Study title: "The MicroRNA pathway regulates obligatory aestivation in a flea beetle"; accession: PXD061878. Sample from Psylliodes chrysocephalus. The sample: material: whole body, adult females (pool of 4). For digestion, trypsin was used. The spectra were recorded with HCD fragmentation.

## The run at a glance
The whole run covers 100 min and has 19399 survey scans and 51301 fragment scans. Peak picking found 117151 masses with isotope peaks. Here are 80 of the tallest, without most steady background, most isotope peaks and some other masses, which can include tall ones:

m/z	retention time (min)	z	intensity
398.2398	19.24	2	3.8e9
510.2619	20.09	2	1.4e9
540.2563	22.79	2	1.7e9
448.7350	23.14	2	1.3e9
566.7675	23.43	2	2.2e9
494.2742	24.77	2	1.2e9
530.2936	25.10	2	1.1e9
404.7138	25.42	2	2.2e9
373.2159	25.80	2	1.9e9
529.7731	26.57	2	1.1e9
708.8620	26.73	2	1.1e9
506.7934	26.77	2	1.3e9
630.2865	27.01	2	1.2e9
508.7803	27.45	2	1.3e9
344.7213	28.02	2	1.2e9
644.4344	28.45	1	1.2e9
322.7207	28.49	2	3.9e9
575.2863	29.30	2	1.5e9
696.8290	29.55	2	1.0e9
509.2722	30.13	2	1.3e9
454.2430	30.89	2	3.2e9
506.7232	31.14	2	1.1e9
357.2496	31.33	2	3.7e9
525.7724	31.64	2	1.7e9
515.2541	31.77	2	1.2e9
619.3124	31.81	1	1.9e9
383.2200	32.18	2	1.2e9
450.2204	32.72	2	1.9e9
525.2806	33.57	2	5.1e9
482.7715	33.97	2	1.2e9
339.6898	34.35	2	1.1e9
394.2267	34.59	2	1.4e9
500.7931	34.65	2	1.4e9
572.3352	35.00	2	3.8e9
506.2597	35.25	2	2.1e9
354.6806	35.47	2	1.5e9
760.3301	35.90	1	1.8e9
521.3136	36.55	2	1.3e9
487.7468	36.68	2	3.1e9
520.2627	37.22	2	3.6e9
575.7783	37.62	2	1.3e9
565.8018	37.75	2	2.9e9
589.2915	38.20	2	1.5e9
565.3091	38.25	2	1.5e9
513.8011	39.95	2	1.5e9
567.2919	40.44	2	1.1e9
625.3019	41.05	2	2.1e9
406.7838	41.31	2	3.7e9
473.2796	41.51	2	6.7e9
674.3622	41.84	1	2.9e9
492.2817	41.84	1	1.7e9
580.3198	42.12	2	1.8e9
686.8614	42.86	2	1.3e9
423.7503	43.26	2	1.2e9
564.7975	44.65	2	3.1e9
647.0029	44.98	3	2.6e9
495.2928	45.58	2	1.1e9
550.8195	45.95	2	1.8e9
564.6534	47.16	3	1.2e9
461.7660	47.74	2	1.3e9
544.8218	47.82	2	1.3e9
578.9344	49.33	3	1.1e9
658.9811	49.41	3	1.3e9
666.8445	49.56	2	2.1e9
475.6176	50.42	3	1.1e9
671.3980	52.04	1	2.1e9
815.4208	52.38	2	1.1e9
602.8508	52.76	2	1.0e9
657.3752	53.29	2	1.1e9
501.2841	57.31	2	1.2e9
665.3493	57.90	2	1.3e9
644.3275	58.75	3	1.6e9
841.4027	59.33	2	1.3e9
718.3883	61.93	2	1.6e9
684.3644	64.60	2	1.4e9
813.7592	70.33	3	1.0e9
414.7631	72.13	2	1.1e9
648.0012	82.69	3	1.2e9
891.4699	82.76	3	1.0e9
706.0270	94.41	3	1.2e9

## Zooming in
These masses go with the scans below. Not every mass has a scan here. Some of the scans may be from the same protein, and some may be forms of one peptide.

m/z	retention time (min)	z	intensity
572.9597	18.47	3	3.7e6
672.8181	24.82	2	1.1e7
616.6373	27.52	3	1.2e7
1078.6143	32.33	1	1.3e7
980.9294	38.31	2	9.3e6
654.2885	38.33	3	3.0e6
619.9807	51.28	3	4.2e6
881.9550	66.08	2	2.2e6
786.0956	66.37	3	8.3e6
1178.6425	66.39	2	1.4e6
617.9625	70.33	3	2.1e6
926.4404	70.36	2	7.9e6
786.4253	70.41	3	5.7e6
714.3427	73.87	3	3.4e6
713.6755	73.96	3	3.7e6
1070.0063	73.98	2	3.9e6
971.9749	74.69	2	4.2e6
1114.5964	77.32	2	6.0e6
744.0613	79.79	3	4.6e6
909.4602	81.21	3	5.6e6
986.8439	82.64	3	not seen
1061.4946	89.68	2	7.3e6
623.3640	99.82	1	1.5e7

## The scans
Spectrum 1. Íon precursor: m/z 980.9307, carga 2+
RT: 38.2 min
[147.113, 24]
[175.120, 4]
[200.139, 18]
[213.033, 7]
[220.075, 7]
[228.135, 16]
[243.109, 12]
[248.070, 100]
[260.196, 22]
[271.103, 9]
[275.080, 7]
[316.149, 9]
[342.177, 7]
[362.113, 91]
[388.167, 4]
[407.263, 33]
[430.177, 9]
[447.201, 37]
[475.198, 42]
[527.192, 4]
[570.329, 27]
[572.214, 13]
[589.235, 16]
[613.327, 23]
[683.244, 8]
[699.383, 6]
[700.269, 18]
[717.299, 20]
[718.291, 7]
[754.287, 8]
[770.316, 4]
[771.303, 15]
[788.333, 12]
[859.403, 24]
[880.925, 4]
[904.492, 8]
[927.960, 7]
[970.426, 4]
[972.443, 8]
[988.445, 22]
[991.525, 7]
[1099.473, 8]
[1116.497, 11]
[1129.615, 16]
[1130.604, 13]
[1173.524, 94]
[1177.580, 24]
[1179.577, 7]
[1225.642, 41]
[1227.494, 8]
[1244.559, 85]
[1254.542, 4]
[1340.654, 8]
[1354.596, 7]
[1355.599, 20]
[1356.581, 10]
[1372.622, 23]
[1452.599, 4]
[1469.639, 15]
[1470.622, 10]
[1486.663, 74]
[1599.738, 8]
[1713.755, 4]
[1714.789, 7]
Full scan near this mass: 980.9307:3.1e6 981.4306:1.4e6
Likeliest peptide: SC(+57.02)NINQAGQEC(+57.02)EYFLK 0.99
Explained peaks:
- y1, 147.113
- int(NI-28), 200.139
- a2, 220.075
- int(NI), 228.135
- int(NQ), 243.109
- b2, 248.070
- y2, 260.196
- int(C(+57.02)N), 275.080
- int(NIN), 342.177
- b3, 362.113
- int(C(+57.02)NI), 388.167
- y3, 407.263
- a4, 447.201
- b4, 475.198
- y4, 570.329
- b5-17, 572.214
- b5, 589.235
- b6-17, 700.269
- b6, 717.299
- b7-18, 770.316
- b7-17, 771.303
- b7, 788.333
- y6, 859.403
- y7-18, 970.426
- y7, 988.445
- y8-17, 1099.473
- y8, 1116.497
- y9, 1173.524
- y10, 1244.559
- y11-18, 1354.596
- y11-17, 1355.599
- y11, 1372.622
- y12-17, 1469.639
- y12, 1486.663
- y13, 1599.738

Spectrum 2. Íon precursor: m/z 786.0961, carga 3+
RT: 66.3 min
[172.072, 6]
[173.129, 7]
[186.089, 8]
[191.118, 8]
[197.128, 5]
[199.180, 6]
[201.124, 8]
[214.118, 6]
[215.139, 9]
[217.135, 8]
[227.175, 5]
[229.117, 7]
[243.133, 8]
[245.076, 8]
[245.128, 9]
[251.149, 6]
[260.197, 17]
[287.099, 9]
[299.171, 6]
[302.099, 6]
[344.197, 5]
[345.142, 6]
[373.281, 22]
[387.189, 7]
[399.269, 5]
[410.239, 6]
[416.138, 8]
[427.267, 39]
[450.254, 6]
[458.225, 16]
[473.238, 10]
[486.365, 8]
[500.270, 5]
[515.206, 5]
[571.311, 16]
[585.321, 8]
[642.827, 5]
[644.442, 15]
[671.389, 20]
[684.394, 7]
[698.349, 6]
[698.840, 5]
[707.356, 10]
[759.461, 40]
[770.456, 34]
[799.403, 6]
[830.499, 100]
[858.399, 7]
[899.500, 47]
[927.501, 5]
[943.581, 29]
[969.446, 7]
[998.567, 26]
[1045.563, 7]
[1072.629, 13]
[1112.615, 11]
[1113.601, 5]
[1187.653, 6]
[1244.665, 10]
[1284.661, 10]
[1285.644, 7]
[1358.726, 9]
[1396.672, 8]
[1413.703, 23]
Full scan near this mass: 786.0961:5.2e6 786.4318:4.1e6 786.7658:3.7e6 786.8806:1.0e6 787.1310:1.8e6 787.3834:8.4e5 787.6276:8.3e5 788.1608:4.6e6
Likeliest peptide: KGQLPFVEVNGDEIADSAIIIK 0.99
Explained peaks:
- int(NG), 172.072
- int(GQ), 186.089
- int(II-28), 199.180
- int(VE-28), 201.124
- int(VN), 214.118
- int(EI-28), 215.139
- int(PF-28), 217.135
- int(II), 227.175
- int(VE), 229.117
- int(EI), 243.133
- int(DE), 245.076
- int(PF), 245.128
- y2, 260.197
- int(NGD), 287.099
- int(GQL), 299.171
- int(GDE), 302.099
- int(PFV), 344.197
- int(ADSA), 345.142
- y3, 373.281
- int(IADS), 387.189
- a4, 399.269
- b4-17, 410.239
- int(NGDE), 416.138
- b4, 427.267
- b8^2, 450.254
- int(PFVE), 473.238
- y4, 486.365
- b11^2, 585.321
- b12^2, 642.827
- b6, 671.389
- b13-18^2, 698.349
- b13-17^2, 698.840
- b13^2, 707.356
- y7, 759.461
- b7, 770.456
- y8, 830.499
- b8, 899.500
- y9, 943.581
- b9, 998.567
- y10, 1072.629
- b10, 1112.615
- y11, 1187.653
- y12, 1244.665
- b12, 1284.661
- y13, 1358.726
- b13-17, 1396.672
- b13, 1413.703

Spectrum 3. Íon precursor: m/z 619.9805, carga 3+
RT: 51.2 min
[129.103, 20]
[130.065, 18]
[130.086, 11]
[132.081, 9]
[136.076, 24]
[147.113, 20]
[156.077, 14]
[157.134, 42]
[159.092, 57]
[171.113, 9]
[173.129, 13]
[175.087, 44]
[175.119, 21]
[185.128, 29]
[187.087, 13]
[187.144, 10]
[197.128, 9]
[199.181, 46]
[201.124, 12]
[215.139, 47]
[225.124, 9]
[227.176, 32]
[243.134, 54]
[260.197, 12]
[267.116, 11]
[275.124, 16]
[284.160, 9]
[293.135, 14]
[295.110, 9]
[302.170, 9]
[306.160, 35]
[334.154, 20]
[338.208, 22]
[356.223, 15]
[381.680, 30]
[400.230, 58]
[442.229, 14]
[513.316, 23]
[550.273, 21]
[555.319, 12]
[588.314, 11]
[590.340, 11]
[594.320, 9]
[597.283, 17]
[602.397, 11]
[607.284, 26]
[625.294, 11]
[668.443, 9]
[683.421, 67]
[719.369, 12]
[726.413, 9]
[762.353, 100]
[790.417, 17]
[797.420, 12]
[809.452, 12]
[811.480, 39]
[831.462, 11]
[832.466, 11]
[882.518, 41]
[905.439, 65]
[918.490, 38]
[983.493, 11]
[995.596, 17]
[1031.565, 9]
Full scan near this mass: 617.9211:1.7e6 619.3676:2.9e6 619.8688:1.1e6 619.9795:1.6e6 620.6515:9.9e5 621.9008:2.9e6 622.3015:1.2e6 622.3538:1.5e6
Likeliest peptide: ALEGALGGQWIPDTGVHH 0.99
Explained peaks:
- y1, 156.077
- a2, 157.134
- immonium W, 159.092
- b2, 185.128
- y2-18, 275.124
- y2, 293.135
- y7^2, 381.680
- b5, 442.229
- y5, 550.273
- b6, 555.319
- b7-18, 594.320
- int(PDTGVH), 607.284
- y7, 762.353
- b9, 797.420
- b10, 983.493

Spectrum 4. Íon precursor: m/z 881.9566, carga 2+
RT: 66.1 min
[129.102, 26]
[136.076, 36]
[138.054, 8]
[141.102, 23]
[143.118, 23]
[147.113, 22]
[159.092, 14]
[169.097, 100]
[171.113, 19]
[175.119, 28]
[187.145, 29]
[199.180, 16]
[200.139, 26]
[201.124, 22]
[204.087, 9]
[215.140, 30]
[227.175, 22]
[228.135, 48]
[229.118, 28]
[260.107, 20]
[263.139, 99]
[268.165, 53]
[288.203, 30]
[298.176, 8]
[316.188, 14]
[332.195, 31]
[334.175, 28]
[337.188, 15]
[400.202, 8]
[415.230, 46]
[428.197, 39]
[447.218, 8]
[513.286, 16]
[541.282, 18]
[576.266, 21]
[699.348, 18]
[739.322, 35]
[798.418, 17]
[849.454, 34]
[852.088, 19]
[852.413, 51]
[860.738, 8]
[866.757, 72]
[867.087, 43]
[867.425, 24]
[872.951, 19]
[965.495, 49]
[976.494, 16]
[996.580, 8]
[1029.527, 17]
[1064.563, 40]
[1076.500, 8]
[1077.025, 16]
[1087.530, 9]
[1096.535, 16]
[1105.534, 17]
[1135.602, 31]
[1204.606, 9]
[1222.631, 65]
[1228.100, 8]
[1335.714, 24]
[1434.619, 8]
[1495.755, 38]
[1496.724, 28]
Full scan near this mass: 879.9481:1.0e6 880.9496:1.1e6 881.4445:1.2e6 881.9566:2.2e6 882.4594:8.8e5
Likeliest peptide: PAVC(+57.02)LSAVLLYEDGGAK 0.99
Explained peaks:
- y1-18, 129.102
- immonium Y, 136.076
- a2, 141.102
- int(AV-28), 143.118
- y1, 147.113
- b2, 169.097
- int(AV), 171.113
- int(LL-28), 199.180
- y2-18, 200.139
- y2-17, 201.124
- int(LL), 227.175
- int(VC(+57.02)), 260.107
- b3, 268.165
- y4, 332.195
- a4, 400.202
- b4, 428.197
- y5, 447.218
- a5, 513.286
- b5, 541.282
- y6, 576.266
- b7, 699.348
- y7, 739.322
- b8, 798.418
- y8, 852.413
- precursor-18^2, 872.951
- y9, 965.495
- y10, 1064.563
- y11, 1135.602
- y12-18, 1204.606
- y12, 1222.631
- y13, 1335.714
- y14, 1495.755

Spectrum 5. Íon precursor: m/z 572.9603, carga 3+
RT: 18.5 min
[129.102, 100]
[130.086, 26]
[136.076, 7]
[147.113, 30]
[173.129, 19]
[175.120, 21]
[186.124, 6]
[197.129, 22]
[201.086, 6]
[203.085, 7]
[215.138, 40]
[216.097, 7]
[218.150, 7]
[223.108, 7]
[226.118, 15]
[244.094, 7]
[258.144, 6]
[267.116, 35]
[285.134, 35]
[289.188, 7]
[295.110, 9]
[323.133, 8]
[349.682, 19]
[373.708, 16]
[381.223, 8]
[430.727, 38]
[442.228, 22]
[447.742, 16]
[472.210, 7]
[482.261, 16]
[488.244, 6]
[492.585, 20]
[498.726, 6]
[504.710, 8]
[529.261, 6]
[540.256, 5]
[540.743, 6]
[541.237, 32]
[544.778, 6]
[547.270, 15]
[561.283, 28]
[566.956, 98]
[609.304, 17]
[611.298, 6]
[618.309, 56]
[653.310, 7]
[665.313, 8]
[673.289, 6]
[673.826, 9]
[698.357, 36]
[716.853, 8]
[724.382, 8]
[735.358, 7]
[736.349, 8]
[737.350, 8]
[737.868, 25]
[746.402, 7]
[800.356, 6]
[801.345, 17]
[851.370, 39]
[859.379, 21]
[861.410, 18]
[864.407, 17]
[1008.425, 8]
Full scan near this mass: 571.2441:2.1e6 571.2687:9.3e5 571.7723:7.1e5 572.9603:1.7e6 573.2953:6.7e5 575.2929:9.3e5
Likeliest peptide: EIKEEIDNKAEEAAK 0.99
Explained peaks:
- y1-18, 129.102
- y1-17, 130.086
- y1, 147.113
- a2, 215.138
- y2, 218.150
- y3, 289.188
- y7^2, 373.708
- y8^2, 430.727
- b4-18, 482.261
- y9^2, 488.244
- y5-18, 529.261
- y10^2, 544.778
- y5, 547.270
- precursor-18^3, 566.956
- y11^2, 609.304
- b5-18, 611.298
- y6, 618.309
- y12-17^2, 665.313
- y12^2, 673.826
- b6-18, 724.382
- y13^2, 737.868
- y7, 746.402

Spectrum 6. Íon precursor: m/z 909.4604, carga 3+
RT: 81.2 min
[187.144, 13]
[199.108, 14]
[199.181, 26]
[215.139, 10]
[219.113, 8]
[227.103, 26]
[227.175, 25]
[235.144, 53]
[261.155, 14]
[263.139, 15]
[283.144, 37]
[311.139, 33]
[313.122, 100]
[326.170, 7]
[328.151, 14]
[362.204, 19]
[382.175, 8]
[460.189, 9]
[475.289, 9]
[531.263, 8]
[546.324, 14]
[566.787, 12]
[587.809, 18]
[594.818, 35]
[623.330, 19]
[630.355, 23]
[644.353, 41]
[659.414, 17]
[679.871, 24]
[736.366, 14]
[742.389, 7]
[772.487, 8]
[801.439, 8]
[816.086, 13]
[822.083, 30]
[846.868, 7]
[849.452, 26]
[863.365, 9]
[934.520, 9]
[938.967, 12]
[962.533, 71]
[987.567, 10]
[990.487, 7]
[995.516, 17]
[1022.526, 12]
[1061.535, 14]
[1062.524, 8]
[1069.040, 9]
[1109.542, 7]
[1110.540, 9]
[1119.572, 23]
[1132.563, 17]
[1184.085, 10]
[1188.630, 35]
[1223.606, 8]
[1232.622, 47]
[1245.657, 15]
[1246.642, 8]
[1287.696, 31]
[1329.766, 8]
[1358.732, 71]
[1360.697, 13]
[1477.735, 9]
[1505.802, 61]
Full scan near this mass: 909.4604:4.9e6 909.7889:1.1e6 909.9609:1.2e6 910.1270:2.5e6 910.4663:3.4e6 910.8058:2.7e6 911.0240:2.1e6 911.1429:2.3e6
Likeliest peptide: YVPETFLC(+57.02)DLKDEESQILALTGGK 0.99
Explained peaks:
- a2, 235.144
- y3, 261.155
- b2, 263.139
- int(VPE), 326.170
- int(PET), 328.151
- y4, 362.204
- y5, 475.289
- y6, 546.324
- y12^2, 623.330
- y7, 659.414
- y8, 772.487
- y15^2, 801.439
- y22^3, 822.083
- y17^2, 938.967
- y10, 987.567
- y18^2, 995.516
- y19^2, 1069.040
- y20^2, 1119.572
- y21^2, 1184.085
- y22-18^2, 1223.606
- y22^2, 1232.622
- y12, 1245.657
- y13, 1360.697

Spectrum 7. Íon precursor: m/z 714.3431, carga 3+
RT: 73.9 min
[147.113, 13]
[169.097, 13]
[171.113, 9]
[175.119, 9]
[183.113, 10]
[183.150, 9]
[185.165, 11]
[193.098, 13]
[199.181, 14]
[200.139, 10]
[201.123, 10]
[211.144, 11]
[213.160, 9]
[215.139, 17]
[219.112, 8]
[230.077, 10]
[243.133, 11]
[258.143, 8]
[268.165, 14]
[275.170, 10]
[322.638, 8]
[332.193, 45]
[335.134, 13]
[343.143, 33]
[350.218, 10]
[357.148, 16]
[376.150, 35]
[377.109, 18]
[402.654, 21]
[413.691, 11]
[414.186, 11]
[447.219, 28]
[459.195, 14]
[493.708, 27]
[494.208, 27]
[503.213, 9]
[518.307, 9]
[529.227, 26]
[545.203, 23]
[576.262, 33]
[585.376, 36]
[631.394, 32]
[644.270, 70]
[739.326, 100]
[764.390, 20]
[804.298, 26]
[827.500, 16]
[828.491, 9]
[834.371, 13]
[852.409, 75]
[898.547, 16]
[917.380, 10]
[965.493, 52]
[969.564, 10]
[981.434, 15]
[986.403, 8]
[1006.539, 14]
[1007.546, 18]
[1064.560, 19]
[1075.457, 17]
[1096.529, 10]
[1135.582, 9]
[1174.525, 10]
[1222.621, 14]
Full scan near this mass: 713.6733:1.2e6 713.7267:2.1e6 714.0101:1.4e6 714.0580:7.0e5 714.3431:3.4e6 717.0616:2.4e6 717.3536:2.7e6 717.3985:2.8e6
Likeliest peptide: C(+57.02)TDPAVC(+57.02)LSAVLLYEDGGAK isolated at M+2 0.99
Explained peaks:
- y1, 147.113
- int(PA), 169.097
- int(AV), 171.113
- int(VL-28), 185.165
- y2-18, 200.139
- y2-17, 201.123
- int(VL), 213.160
- int(DGG), 230.077
- y3-17, 258.143
- int(PAV), 268.165
- y3, 275.170
- y4, 332.193
- b3, 377.109
- y5, 447.219
- b5, 545.203
- y6, 576.262
- b6, 644.270
- y7, 739.326
- b7, 804.298
- y8, 852.409
- b8, 917.380
- y9, 965.493
- b9-18, 986.403
- y10, 1064.560
- b10, 1075.457
- b11, 1174.525
- y12, 1222.621

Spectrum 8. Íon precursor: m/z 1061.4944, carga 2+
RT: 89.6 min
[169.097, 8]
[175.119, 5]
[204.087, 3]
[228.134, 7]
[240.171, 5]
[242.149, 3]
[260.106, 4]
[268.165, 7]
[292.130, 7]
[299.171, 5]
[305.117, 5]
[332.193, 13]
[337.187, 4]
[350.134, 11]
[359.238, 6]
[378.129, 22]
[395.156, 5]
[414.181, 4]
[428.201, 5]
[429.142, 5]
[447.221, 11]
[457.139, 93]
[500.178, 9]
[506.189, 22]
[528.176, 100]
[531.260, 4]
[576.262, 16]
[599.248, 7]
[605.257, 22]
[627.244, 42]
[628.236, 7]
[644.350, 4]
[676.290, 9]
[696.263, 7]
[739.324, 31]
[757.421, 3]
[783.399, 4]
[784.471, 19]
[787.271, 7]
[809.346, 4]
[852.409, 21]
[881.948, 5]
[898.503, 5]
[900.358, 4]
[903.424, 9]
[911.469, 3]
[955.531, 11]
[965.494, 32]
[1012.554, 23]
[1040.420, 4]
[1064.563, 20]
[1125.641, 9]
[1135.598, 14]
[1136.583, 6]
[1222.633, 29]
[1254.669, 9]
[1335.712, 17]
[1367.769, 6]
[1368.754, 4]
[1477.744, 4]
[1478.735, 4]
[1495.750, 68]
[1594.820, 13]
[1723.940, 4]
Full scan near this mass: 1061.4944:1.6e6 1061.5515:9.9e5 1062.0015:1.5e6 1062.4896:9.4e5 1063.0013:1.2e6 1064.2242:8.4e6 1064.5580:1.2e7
Against scan 4, this peptide measures about 359.08 Da heavier. Shared peaks include scan 4's y7, y8, y9, y10, y11, y12, y13 and y14. Shifted by that mass: that scan's b2 to 528.176 (b5 here), b3 to 627.244 (b6 here), b4 to 787.271 (b7 here), b5 to 900.358 (b8 here).
Likeliest peptide: C(+39.99)TDPAVC(+57.02)LSAVLLYEDGGAK 0.70
Explained peaks:
- int(PA), 169.097
- int(VC(+57.02)), 260.106
- int(PAV), 268.165
- y4, 332.193
- a4, 429.142
- y5, 447.221
- b4, 457.139
- a5, 500.178
- b5, 528.176
- y6, 576.262
- a6, 599.248
- b6, 627.244
- y7, 739.324
- b7, 787.271
- y8, 852.409
- y17^2, 881.948
- b8, 900.358
- y9, 965.494
- b10-18, 1040.420
- y10, 1064.563
- y11, 1135.598
- y12, 1222.633
- y13, 1335.712
- y14-18, 1477.744
- y14-18+i, 1478.735
- y14, 1495.750
- y15, 1594.820

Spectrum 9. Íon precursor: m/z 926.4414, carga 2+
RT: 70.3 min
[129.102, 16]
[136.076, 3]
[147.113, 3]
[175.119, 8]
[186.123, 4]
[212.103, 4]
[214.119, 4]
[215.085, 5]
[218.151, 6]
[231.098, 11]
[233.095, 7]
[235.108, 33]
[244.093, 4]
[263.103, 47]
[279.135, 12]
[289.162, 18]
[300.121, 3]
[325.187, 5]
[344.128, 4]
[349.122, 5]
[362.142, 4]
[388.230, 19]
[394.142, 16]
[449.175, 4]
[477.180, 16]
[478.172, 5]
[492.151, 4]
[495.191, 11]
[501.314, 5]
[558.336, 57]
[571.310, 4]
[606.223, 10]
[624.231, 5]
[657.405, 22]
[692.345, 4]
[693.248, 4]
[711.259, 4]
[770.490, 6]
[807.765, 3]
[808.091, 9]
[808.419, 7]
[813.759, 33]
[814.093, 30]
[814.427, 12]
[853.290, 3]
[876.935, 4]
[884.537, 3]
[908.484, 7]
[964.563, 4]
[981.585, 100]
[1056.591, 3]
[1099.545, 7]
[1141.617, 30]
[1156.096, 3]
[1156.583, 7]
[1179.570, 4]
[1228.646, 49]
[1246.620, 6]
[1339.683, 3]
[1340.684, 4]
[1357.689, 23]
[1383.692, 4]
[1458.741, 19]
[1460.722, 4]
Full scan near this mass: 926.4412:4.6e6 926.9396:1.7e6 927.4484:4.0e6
Likeliest peptide: DFMTESC(+57.02)PNLVGLVNR 0.99
Explained peaks:
- y1, 175.119
- int(VN-28), 186.123
- int(PN), 212.103
- int(VN), 214.119
- int(MT-18), 215.085
- int(TE), 231.098
- int(MT), 233.095
- a2, 235.108
- b2, 263.103
- y2, 289.162
- int(PNL), 325.187
- y3, 388.230
- b3, 394.142
- b4-18, 477.180
- b4, 495.191
- y4, 501.314
- y5, 558.336
- y10^2, 571.310
- b5-18, 606.223
- b5, 624.231
- y6, 657.405
- b6, 711.259
- y7, 770.490
- b7-18, 853.290
- y8, 884.537
- y9-17, 964.563
- y9, 981.585
- y10, 1141.617
- y11, 1228.646
- y12-18, 1339.683
- y12-18+i, 1340.684
- y12, 1357.689
- y13, 1458.741

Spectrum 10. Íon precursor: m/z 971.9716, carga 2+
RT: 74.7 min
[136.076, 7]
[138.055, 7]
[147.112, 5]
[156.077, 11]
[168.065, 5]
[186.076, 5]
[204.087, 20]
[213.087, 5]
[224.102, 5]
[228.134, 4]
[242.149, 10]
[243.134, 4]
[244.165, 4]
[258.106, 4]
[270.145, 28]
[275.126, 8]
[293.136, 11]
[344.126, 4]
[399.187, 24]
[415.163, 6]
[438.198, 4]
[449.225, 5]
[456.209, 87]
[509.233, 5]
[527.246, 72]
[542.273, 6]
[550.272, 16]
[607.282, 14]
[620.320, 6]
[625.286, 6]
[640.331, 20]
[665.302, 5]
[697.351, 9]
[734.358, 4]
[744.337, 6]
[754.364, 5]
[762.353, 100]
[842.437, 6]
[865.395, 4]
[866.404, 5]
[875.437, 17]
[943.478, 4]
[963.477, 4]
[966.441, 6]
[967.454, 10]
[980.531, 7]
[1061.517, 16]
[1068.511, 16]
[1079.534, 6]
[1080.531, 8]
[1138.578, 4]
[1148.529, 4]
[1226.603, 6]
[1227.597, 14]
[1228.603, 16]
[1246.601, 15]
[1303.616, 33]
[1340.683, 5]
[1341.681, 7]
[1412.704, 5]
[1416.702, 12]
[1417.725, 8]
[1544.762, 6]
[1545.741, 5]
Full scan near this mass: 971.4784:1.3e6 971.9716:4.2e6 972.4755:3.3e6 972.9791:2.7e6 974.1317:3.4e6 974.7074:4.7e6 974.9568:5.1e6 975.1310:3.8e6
Relative to scan 3, the neutral mass is about 85.01 Da heavier. Shared peaks include that scan's y1, y2, y5 and y7. Shifted by that mass: that scan's b2 to 270.145 (b3 here), b5 to 527.246 (b6 here), b6 to 640.331 (b7 here), b10 to 1068.511 (b11 here).
Likeliest peptide: (+27.99)-GALEGALGGQWIPDTGVHH 0.90
Explained peaks:
- y1, 156.077
- int(PD), 213.087
- int(LGG), 228.134
- a3, 242.149
- int(LE), 243.134
- int(EGA), 258.106
- b3, 270.145
- y2-18, 275.126
- y2, 293.136
- b4, 399.187
- b5-18, 438.198
- y4, 449.225
- b5, 456.209
- b6-18, 509.233
- b6, 527.246
- y5, 550.272
- int(PDTGVH), 607.282
- b7, 640.331
- y6, 665.302
- b8, 697.351
- y7-18, 744.337
- y7, 762.353
- y8, 875.437
- y9, 1061.517
- b11, 1068.511
- y11, 1246.601
- y12, 1303.616
- y13, 1416.702
- y15, 1544.762

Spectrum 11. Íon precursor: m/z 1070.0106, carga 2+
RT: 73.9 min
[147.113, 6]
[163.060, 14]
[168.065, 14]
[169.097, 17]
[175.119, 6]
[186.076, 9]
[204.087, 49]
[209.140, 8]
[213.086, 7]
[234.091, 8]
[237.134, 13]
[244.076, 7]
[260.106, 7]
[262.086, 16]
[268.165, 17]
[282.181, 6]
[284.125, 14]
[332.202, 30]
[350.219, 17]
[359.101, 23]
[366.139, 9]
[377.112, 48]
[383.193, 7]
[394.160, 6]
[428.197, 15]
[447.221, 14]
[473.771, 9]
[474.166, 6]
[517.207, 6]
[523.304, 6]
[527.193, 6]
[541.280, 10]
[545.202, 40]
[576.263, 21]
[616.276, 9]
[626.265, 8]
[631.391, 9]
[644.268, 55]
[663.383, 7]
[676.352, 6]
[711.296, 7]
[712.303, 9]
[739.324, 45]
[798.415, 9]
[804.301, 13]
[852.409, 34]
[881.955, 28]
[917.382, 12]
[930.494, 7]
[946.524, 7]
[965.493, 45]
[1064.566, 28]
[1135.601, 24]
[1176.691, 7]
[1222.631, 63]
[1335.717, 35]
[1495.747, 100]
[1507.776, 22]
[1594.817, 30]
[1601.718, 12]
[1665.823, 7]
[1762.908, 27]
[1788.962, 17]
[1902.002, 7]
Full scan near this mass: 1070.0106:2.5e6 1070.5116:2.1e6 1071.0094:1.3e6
Compared with scan 4, this peptide measures about 376.11 Da heavier. The peaks in common include that scan's y7, y8, y9, y10, y11, y12, y13 and y14. Shifted by that mass: scan 4's b2 to 545.202 (b5 here), b3 to 644.268 (b6 here), b4 to 804.301 (b7 here), b5 to 917.382 (b8 here).
Likeliest peptide: C(+57.02)TDPAVC(+57.02)LSAVLLYEDGGAK 0.99
Explained peaks:
- y1, 147.113
- int(PA), 169.097
- int(DP), 213.086
- a2, 234.091
- b2-18, 244.076
- int(VC(+57.02)), 260.106
- b2, 262.086
- int(PAV), 268.165
- int(DPA), 284.125
- b3-18, 359.101
- b3, 377.112
- int(DPAV), 383.193
- int(PAVC(+57.02)), 428.197
- y5, 447.221
- b4, 474.166
- a5, 517.207
- b5-18, 527.193
- int(PAVC(+57.02)L), 541.280
- b5, 545.202
- y6, 576.263
- a6, 616.276
- b6-18, 626.265
- b6, 644.268
- y7, 739.324
- b7, 804.301
- y8, 852.409
- y17^2, 881.955
- b8, 917.382
- y9, 965.493
- y10, 1064.566
- y11, 1135.601
- y12, 1222.631
- y13, 1335.717
- y14, 1495.747
- y15, 1594.817
- y17, 1762.908

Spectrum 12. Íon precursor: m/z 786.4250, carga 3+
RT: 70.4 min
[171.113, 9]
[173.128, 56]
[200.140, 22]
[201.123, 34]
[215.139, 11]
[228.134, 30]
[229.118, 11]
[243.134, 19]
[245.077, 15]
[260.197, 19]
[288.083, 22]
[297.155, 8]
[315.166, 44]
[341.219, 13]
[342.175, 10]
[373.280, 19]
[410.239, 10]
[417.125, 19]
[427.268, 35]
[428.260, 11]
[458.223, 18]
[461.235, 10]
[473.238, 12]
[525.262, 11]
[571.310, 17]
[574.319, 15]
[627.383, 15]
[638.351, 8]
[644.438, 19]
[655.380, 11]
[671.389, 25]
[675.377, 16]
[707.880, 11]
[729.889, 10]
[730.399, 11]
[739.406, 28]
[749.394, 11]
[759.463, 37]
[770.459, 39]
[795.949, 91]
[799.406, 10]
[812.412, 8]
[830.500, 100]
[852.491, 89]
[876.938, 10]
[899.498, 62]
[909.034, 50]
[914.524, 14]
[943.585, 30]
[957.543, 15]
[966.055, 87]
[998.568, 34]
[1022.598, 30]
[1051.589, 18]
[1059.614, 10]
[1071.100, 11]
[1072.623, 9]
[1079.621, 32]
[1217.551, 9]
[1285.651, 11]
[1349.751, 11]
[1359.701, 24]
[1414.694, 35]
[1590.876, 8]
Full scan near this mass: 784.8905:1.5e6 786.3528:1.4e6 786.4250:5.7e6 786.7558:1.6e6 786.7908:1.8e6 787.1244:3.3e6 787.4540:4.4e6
Compared with scan 2, the neutral mass is about 0.99 Da heavier. Recurring here: that scan's b8, b9, y2, y3, y7, y8, y9 and y10. Moved by the same mass: scan 2's b12 to 1285.651, b13 to 1414.694, y13 to 1359.701.
Likeliest peptide: KGQLPFVEVN(+0.98)GDEIADSAIIIK 0.95
Explained peaks:
- y2, 260.197
- int(N(+0.98)GD), 288.083
- b3-17, 297.155
- y3, 373.280
- b4-17, 410.239
- int(N(+0.98)GDE), 417.125
- b4, 427.268
- int(PFVE), 473.238
- y6, 644.438
- b6, 671.389
- y14^2, 729.889
- y7, 759.463
- b7, 770.459
- y8, 830.500
- b8, 899.498
- y9, 943.585
- b9, 998.568
- y10, 1072.623
- b12, 1285.651
- y13, 1359.701
- b13, 1414.694

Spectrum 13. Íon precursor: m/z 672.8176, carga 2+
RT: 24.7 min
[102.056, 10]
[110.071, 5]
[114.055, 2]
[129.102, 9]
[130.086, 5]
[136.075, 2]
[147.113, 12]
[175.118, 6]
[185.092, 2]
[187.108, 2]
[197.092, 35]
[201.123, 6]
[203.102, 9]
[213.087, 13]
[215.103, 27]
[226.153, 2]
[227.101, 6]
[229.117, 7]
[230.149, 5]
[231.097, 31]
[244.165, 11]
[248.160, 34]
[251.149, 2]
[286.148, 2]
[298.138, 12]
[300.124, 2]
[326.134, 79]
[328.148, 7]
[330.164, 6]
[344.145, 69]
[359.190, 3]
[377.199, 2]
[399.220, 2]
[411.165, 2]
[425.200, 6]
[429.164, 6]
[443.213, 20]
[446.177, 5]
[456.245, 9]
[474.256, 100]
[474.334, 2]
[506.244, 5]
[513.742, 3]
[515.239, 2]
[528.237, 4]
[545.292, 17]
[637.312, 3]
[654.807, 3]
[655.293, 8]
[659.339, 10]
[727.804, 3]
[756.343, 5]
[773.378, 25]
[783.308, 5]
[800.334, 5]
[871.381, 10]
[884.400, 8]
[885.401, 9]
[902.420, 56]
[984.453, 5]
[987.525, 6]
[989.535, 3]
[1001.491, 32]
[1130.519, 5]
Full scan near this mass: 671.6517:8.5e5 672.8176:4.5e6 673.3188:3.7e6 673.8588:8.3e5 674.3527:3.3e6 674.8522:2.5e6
Likeliest peptide: (+42.01)-ATEVENNAPETK 0.99
Explained peaks:
- immonium E, 102.056
- b1, 114.055
- y1-18, 129.102
- y1-17, 130.086
- y1, 147.113
- a2, 187.108
- b2-18, 197.092
- int(EV-28), 201.123
- int(TE-28), 203.102
- int(TE-18), 213.087
- b2, 215.103
- int(PE), 227.101
- int(EV), 229.117
- y2-18, 230.149
- int(TE), 231.097
- y2, 248.160
- int(APE), 298.138
- b3-18, 326.134
- int(PET), 328.148
- int(TEV), 330.164
- b3, 344.145
- y3-18, 359.190
- y3, 377.199
- b4-18, 425.200
- b4, 443.213
- y4-18, 456.245
- y4, 474.256
- y5, 545.292
- y6, 659.339
- y7, 773.378
- b7-17, 783.308
- b7, 800.334
- b8, 871.381
- y8-17, 885.401
- y8, 902.420
- y9-17, 984.453
- y9, 1001.491

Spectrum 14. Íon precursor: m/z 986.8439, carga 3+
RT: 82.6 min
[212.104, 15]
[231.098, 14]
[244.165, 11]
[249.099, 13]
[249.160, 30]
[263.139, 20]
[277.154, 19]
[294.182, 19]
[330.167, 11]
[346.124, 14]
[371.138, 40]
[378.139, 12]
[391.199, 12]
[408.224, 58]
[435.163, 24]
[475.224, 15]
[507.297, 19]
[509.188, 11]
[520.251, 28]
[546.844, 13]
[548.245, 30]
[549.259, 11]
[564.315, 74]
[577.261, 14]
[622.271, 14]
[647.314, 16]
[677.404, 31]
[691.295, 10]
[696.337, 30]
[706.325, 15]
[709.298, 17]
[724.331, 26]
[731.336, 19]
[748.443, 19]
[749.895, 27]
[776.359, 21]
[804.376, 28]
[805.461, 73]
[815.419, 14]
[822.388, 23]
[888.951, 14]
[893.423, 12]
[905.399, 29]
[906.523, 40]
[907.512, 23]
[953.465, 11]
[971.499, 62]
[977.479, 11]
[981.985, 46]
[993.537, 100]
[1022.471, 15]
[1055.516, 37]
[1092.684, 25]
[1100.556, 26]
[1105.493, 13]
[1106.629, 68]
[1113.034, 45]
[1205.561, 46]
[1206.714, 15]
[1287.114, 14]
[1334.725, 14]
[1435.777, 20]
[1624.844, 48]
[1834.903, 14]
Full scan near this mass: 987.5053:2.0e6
Likeliest peptide: no peptide assigned
Seems to contain ions of: LYSEESIAETLSAQTEVLSTGALGVNFK, charge 3, m/z 986.50; its peaks: b2 277.154, y2 294.182, y3 408.224, y5 564.315, b5 622.271, y8 805.461, b7 822.388, b8 893.423, y10 993.537, b9 1022.471, y13 1334.725, y14 1435.777

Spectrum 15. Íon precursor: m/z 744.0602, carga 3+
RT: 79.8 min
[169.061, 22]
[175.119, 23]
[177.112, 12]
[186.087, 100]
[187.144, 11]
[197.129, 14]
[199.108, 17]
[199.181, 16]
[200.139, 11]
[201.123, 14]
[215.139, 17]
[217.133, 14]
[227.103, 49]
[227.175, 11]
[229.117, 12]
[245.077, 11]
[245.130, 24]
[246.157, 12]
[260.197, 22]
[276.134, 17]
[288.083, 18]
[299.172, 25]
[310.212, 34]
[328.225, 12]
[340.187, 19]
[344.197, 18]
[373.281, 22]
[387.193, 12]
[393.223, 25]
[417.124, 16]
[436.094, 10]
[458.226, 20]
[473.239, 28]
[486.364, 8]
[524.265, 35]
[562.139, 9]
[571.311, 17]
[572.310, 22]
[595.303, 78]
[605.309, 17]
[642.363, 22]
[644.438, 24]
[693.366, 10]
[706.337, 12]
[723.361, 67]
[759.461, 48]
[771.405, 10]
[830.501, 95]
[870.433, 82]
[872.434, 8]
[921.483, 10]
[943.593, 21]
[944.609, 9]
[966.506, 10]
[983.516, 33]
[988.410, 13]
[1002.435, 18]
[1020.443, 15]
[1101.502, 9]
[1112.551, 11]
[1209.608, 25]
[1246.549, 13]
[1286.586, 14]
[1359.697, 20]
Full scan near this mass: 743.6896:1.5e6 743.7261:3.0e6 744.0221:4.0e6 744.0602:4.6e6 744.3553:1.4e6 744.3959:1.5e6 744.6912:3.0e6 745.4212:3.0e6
Likeliest peptide: GQLPFVEVN(+0.98)GDEIADSAIIIK isolated at M+1 0.90
Explained peaks:
- b2-17, 169.061
- b2, 186.087
- y3^2, 187.144
- y2, 260.197
- int(N(+0.98)GD), 288.083
- b3, 299.172
- int(PFV), 344.197
- y3, 373.281
- int(N(+0.98)GDE), 417.124
- int(PFVE), 473.239
- y4, 486.364
- int(PFVEV), 572.310
- b6, 642.363
- y6, 644.438
- y7, 759.461
- b7, 771.405
- y8, 830.501
- y9, 943.593
- b12, 1286.586
- y13, 1359.697

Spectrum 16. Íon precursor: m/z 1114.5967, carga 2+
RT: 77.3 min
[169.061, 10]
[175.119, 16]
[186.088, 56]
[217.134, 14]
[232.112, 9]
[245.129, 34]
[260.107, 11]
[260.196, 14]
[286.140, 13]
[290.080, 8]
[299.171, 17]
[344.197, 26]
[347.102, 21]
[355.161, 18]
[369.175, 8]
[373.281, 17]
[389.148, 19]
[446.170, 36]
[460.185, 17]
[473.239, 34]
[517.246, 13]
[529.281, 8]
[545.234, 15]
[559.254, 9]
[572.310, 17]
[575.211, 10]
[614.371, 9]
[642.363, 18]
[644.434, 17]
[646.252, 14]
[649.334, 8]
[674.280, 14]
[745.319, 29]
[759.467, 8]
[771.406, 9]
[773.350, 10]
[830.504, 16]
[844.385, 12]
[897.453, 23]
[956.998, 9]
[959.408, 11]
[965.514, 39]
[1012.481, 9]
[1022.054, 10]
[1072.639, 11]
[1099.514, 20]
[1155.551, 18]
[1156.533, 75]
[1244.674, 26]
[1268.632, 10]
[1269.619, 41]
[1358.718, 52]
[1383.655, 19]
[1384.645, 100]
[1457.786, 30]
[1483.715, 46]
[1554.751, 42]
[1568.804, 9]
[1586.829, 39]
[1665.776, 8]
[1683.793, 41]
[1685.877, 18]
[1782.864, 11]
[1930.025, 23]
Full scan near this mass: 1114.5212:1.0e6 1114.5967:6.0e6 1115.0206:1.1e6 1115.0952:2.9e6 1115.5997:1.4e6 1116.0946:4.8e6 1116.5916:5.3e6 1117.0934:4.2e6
Compared with scan 2, the neutral mass is about 128.09 Da lighter. Recurring here: scan 2's y2, y3, y7, y8, y12 and y13. Shifted by that mass: scan 2's b4 to 299.171 (b3 here), b7 to 642.363 (b6 here), b8 to 771.406 (b7 here).
Likeliest peptide: GQLPFVEVNGDEIADSAIIIK 0.99
Explained peaks:
- b2-17, 169.061
- b2, 186.088
- y2, 260.196
- b3, 299.171
- int(PFV), 344.197
- y3, 373.281
- int(PFVE), 473.239
- int(PFVEV), 572.310
- a6, 614.371
- b6, 642.363
- y6, 644.434
- y7, 759.467
- b7, 771.406
- y8, 830.504
- y18-17^2, 956.998
- y18^2, 965.514
- y19^2, 1022.054
- y12, 1244.674
- y13, 1358.718
- y14, 1457.786
- y15-18, 1568.804
- y15, 1586.829
- y18, 1930.025

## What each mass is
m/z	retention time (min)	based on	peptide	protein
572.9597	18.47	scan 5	EIKEEIDNKAEEAAK	Failed axon connections (A0A9P0D4A9)
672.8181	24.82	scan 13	(+42.01)-ATEVENNAPETK	Failed axon connections (A0A9P0D4A9)
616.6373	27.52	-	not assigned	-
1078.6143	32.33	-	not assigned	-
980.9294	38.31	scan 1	SC(+57.02)NINQAGQEC(+57.02)EYFLK	Uncharacterized protein (A0A9P0CR63)
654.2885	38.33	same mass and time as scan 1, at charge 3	SC(+57.02)NINQAGQEC(+57.02)EYFLK	Uncharacterized protein (A0A9P0CR63)
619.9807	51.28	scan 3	ALEGALGGQWIPDTGVHH	Uncharacterized protein (A0A9P0G8D1)
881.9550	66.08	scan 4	PAVC(+57.02)LSAVLLYEDGGAK	Uncharacterized protein (A0A9P0CR63)
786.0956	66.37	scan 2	KGQLPFVEVNGDEIADSAIIIK	Failed axon connections (A0A9P0D4A9)
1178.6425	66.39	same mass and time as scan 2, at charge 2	KGQLPFVEVNGDEIADSAIIIK	Failed axon connections (A0A9P0D4A9)
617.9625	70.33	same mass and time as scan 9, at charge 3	DFMTESC(+57.02)PNLVGLVNR	Failed axon connections (A0A9P0D4A9)
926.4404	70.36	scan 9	DFMTESC(+57.02)PNLVGLVNR	Failed axon connections (A0A9P0D4A9)
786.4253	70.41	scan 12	KGQLPFVEVN(+0.98)GDEIADSAIIIK	Failed axon connections (A0A9P0D4A9)
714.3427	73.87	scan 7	C(+57.02)TDPAVC(+57.02)LSAVLLYEDGGAK isolated at M+2	Uncharacterized protein (A0A9P0CR63)
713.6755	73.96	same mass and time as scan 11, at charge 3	C(+57.02)TDPAVC(+57.02)LSAVLLYEDGGAK	Uncharacterized protein (A0A9P0CR63)
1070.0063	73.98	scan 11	C(+57.02)TDPAVC(+57.02)LSAVLLYEDGGAK	Uncharacterized protein (A0A9P0CR63)
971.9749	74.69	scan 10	(+27.99)-GALEGALGGQWIPDTGVHH	Uncharacterized protein (A0A9P0G8D1)
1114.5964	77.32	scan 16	GQLPFVEVNGDEIADSAIIIK	Failed axon connections (A0A9P0D4A9)
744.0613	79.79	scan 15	GQLPFVEVN(+0.98)GDEIADSAIIIK isolated at M+1	Failed axon connections (A0A9P0D4A9)
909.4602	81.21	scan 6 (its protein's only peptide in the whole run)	YVPETFLC(+57.02)DLKDEESQILALTGGK	Phosphoenolpyruvate synthase (A0A9P0CP68) (rests on one peptide)
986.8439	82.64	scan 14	not assigned	-
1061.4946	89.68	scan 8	C(+39.99)TDPAVC(+57.02)LSAVLLYEDGGAK (uncertain)	Uncharacterized protein (A0A9P0CR63), if the peptide is right
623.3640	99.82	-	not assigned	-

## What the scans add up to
- Scans 1, 4, 7 and 11: 3 peptides of Uncharacterized protein (PSYICH_LOCUS5298, A0A9P0CR63). These scans cover residues 52-71 and 78-93 of its 146 residues. Scan 8 may belong here too.
- Scans 2, 5, 9, 12, 13, 15 and 16: 5 peptides of Failed axon connections (PSYICH_LOCUS10171, A0A9P0D4A9). These scans cover residues 2-28, 107-128 and 282-297 of its 377 residues.
- Scans 3 and 10: 2 peptides of Uncharacterized protein (PSYICH_LOCUS2887, A0A9P0G8D1). These scans cover residues 155-173 of its 173 residues.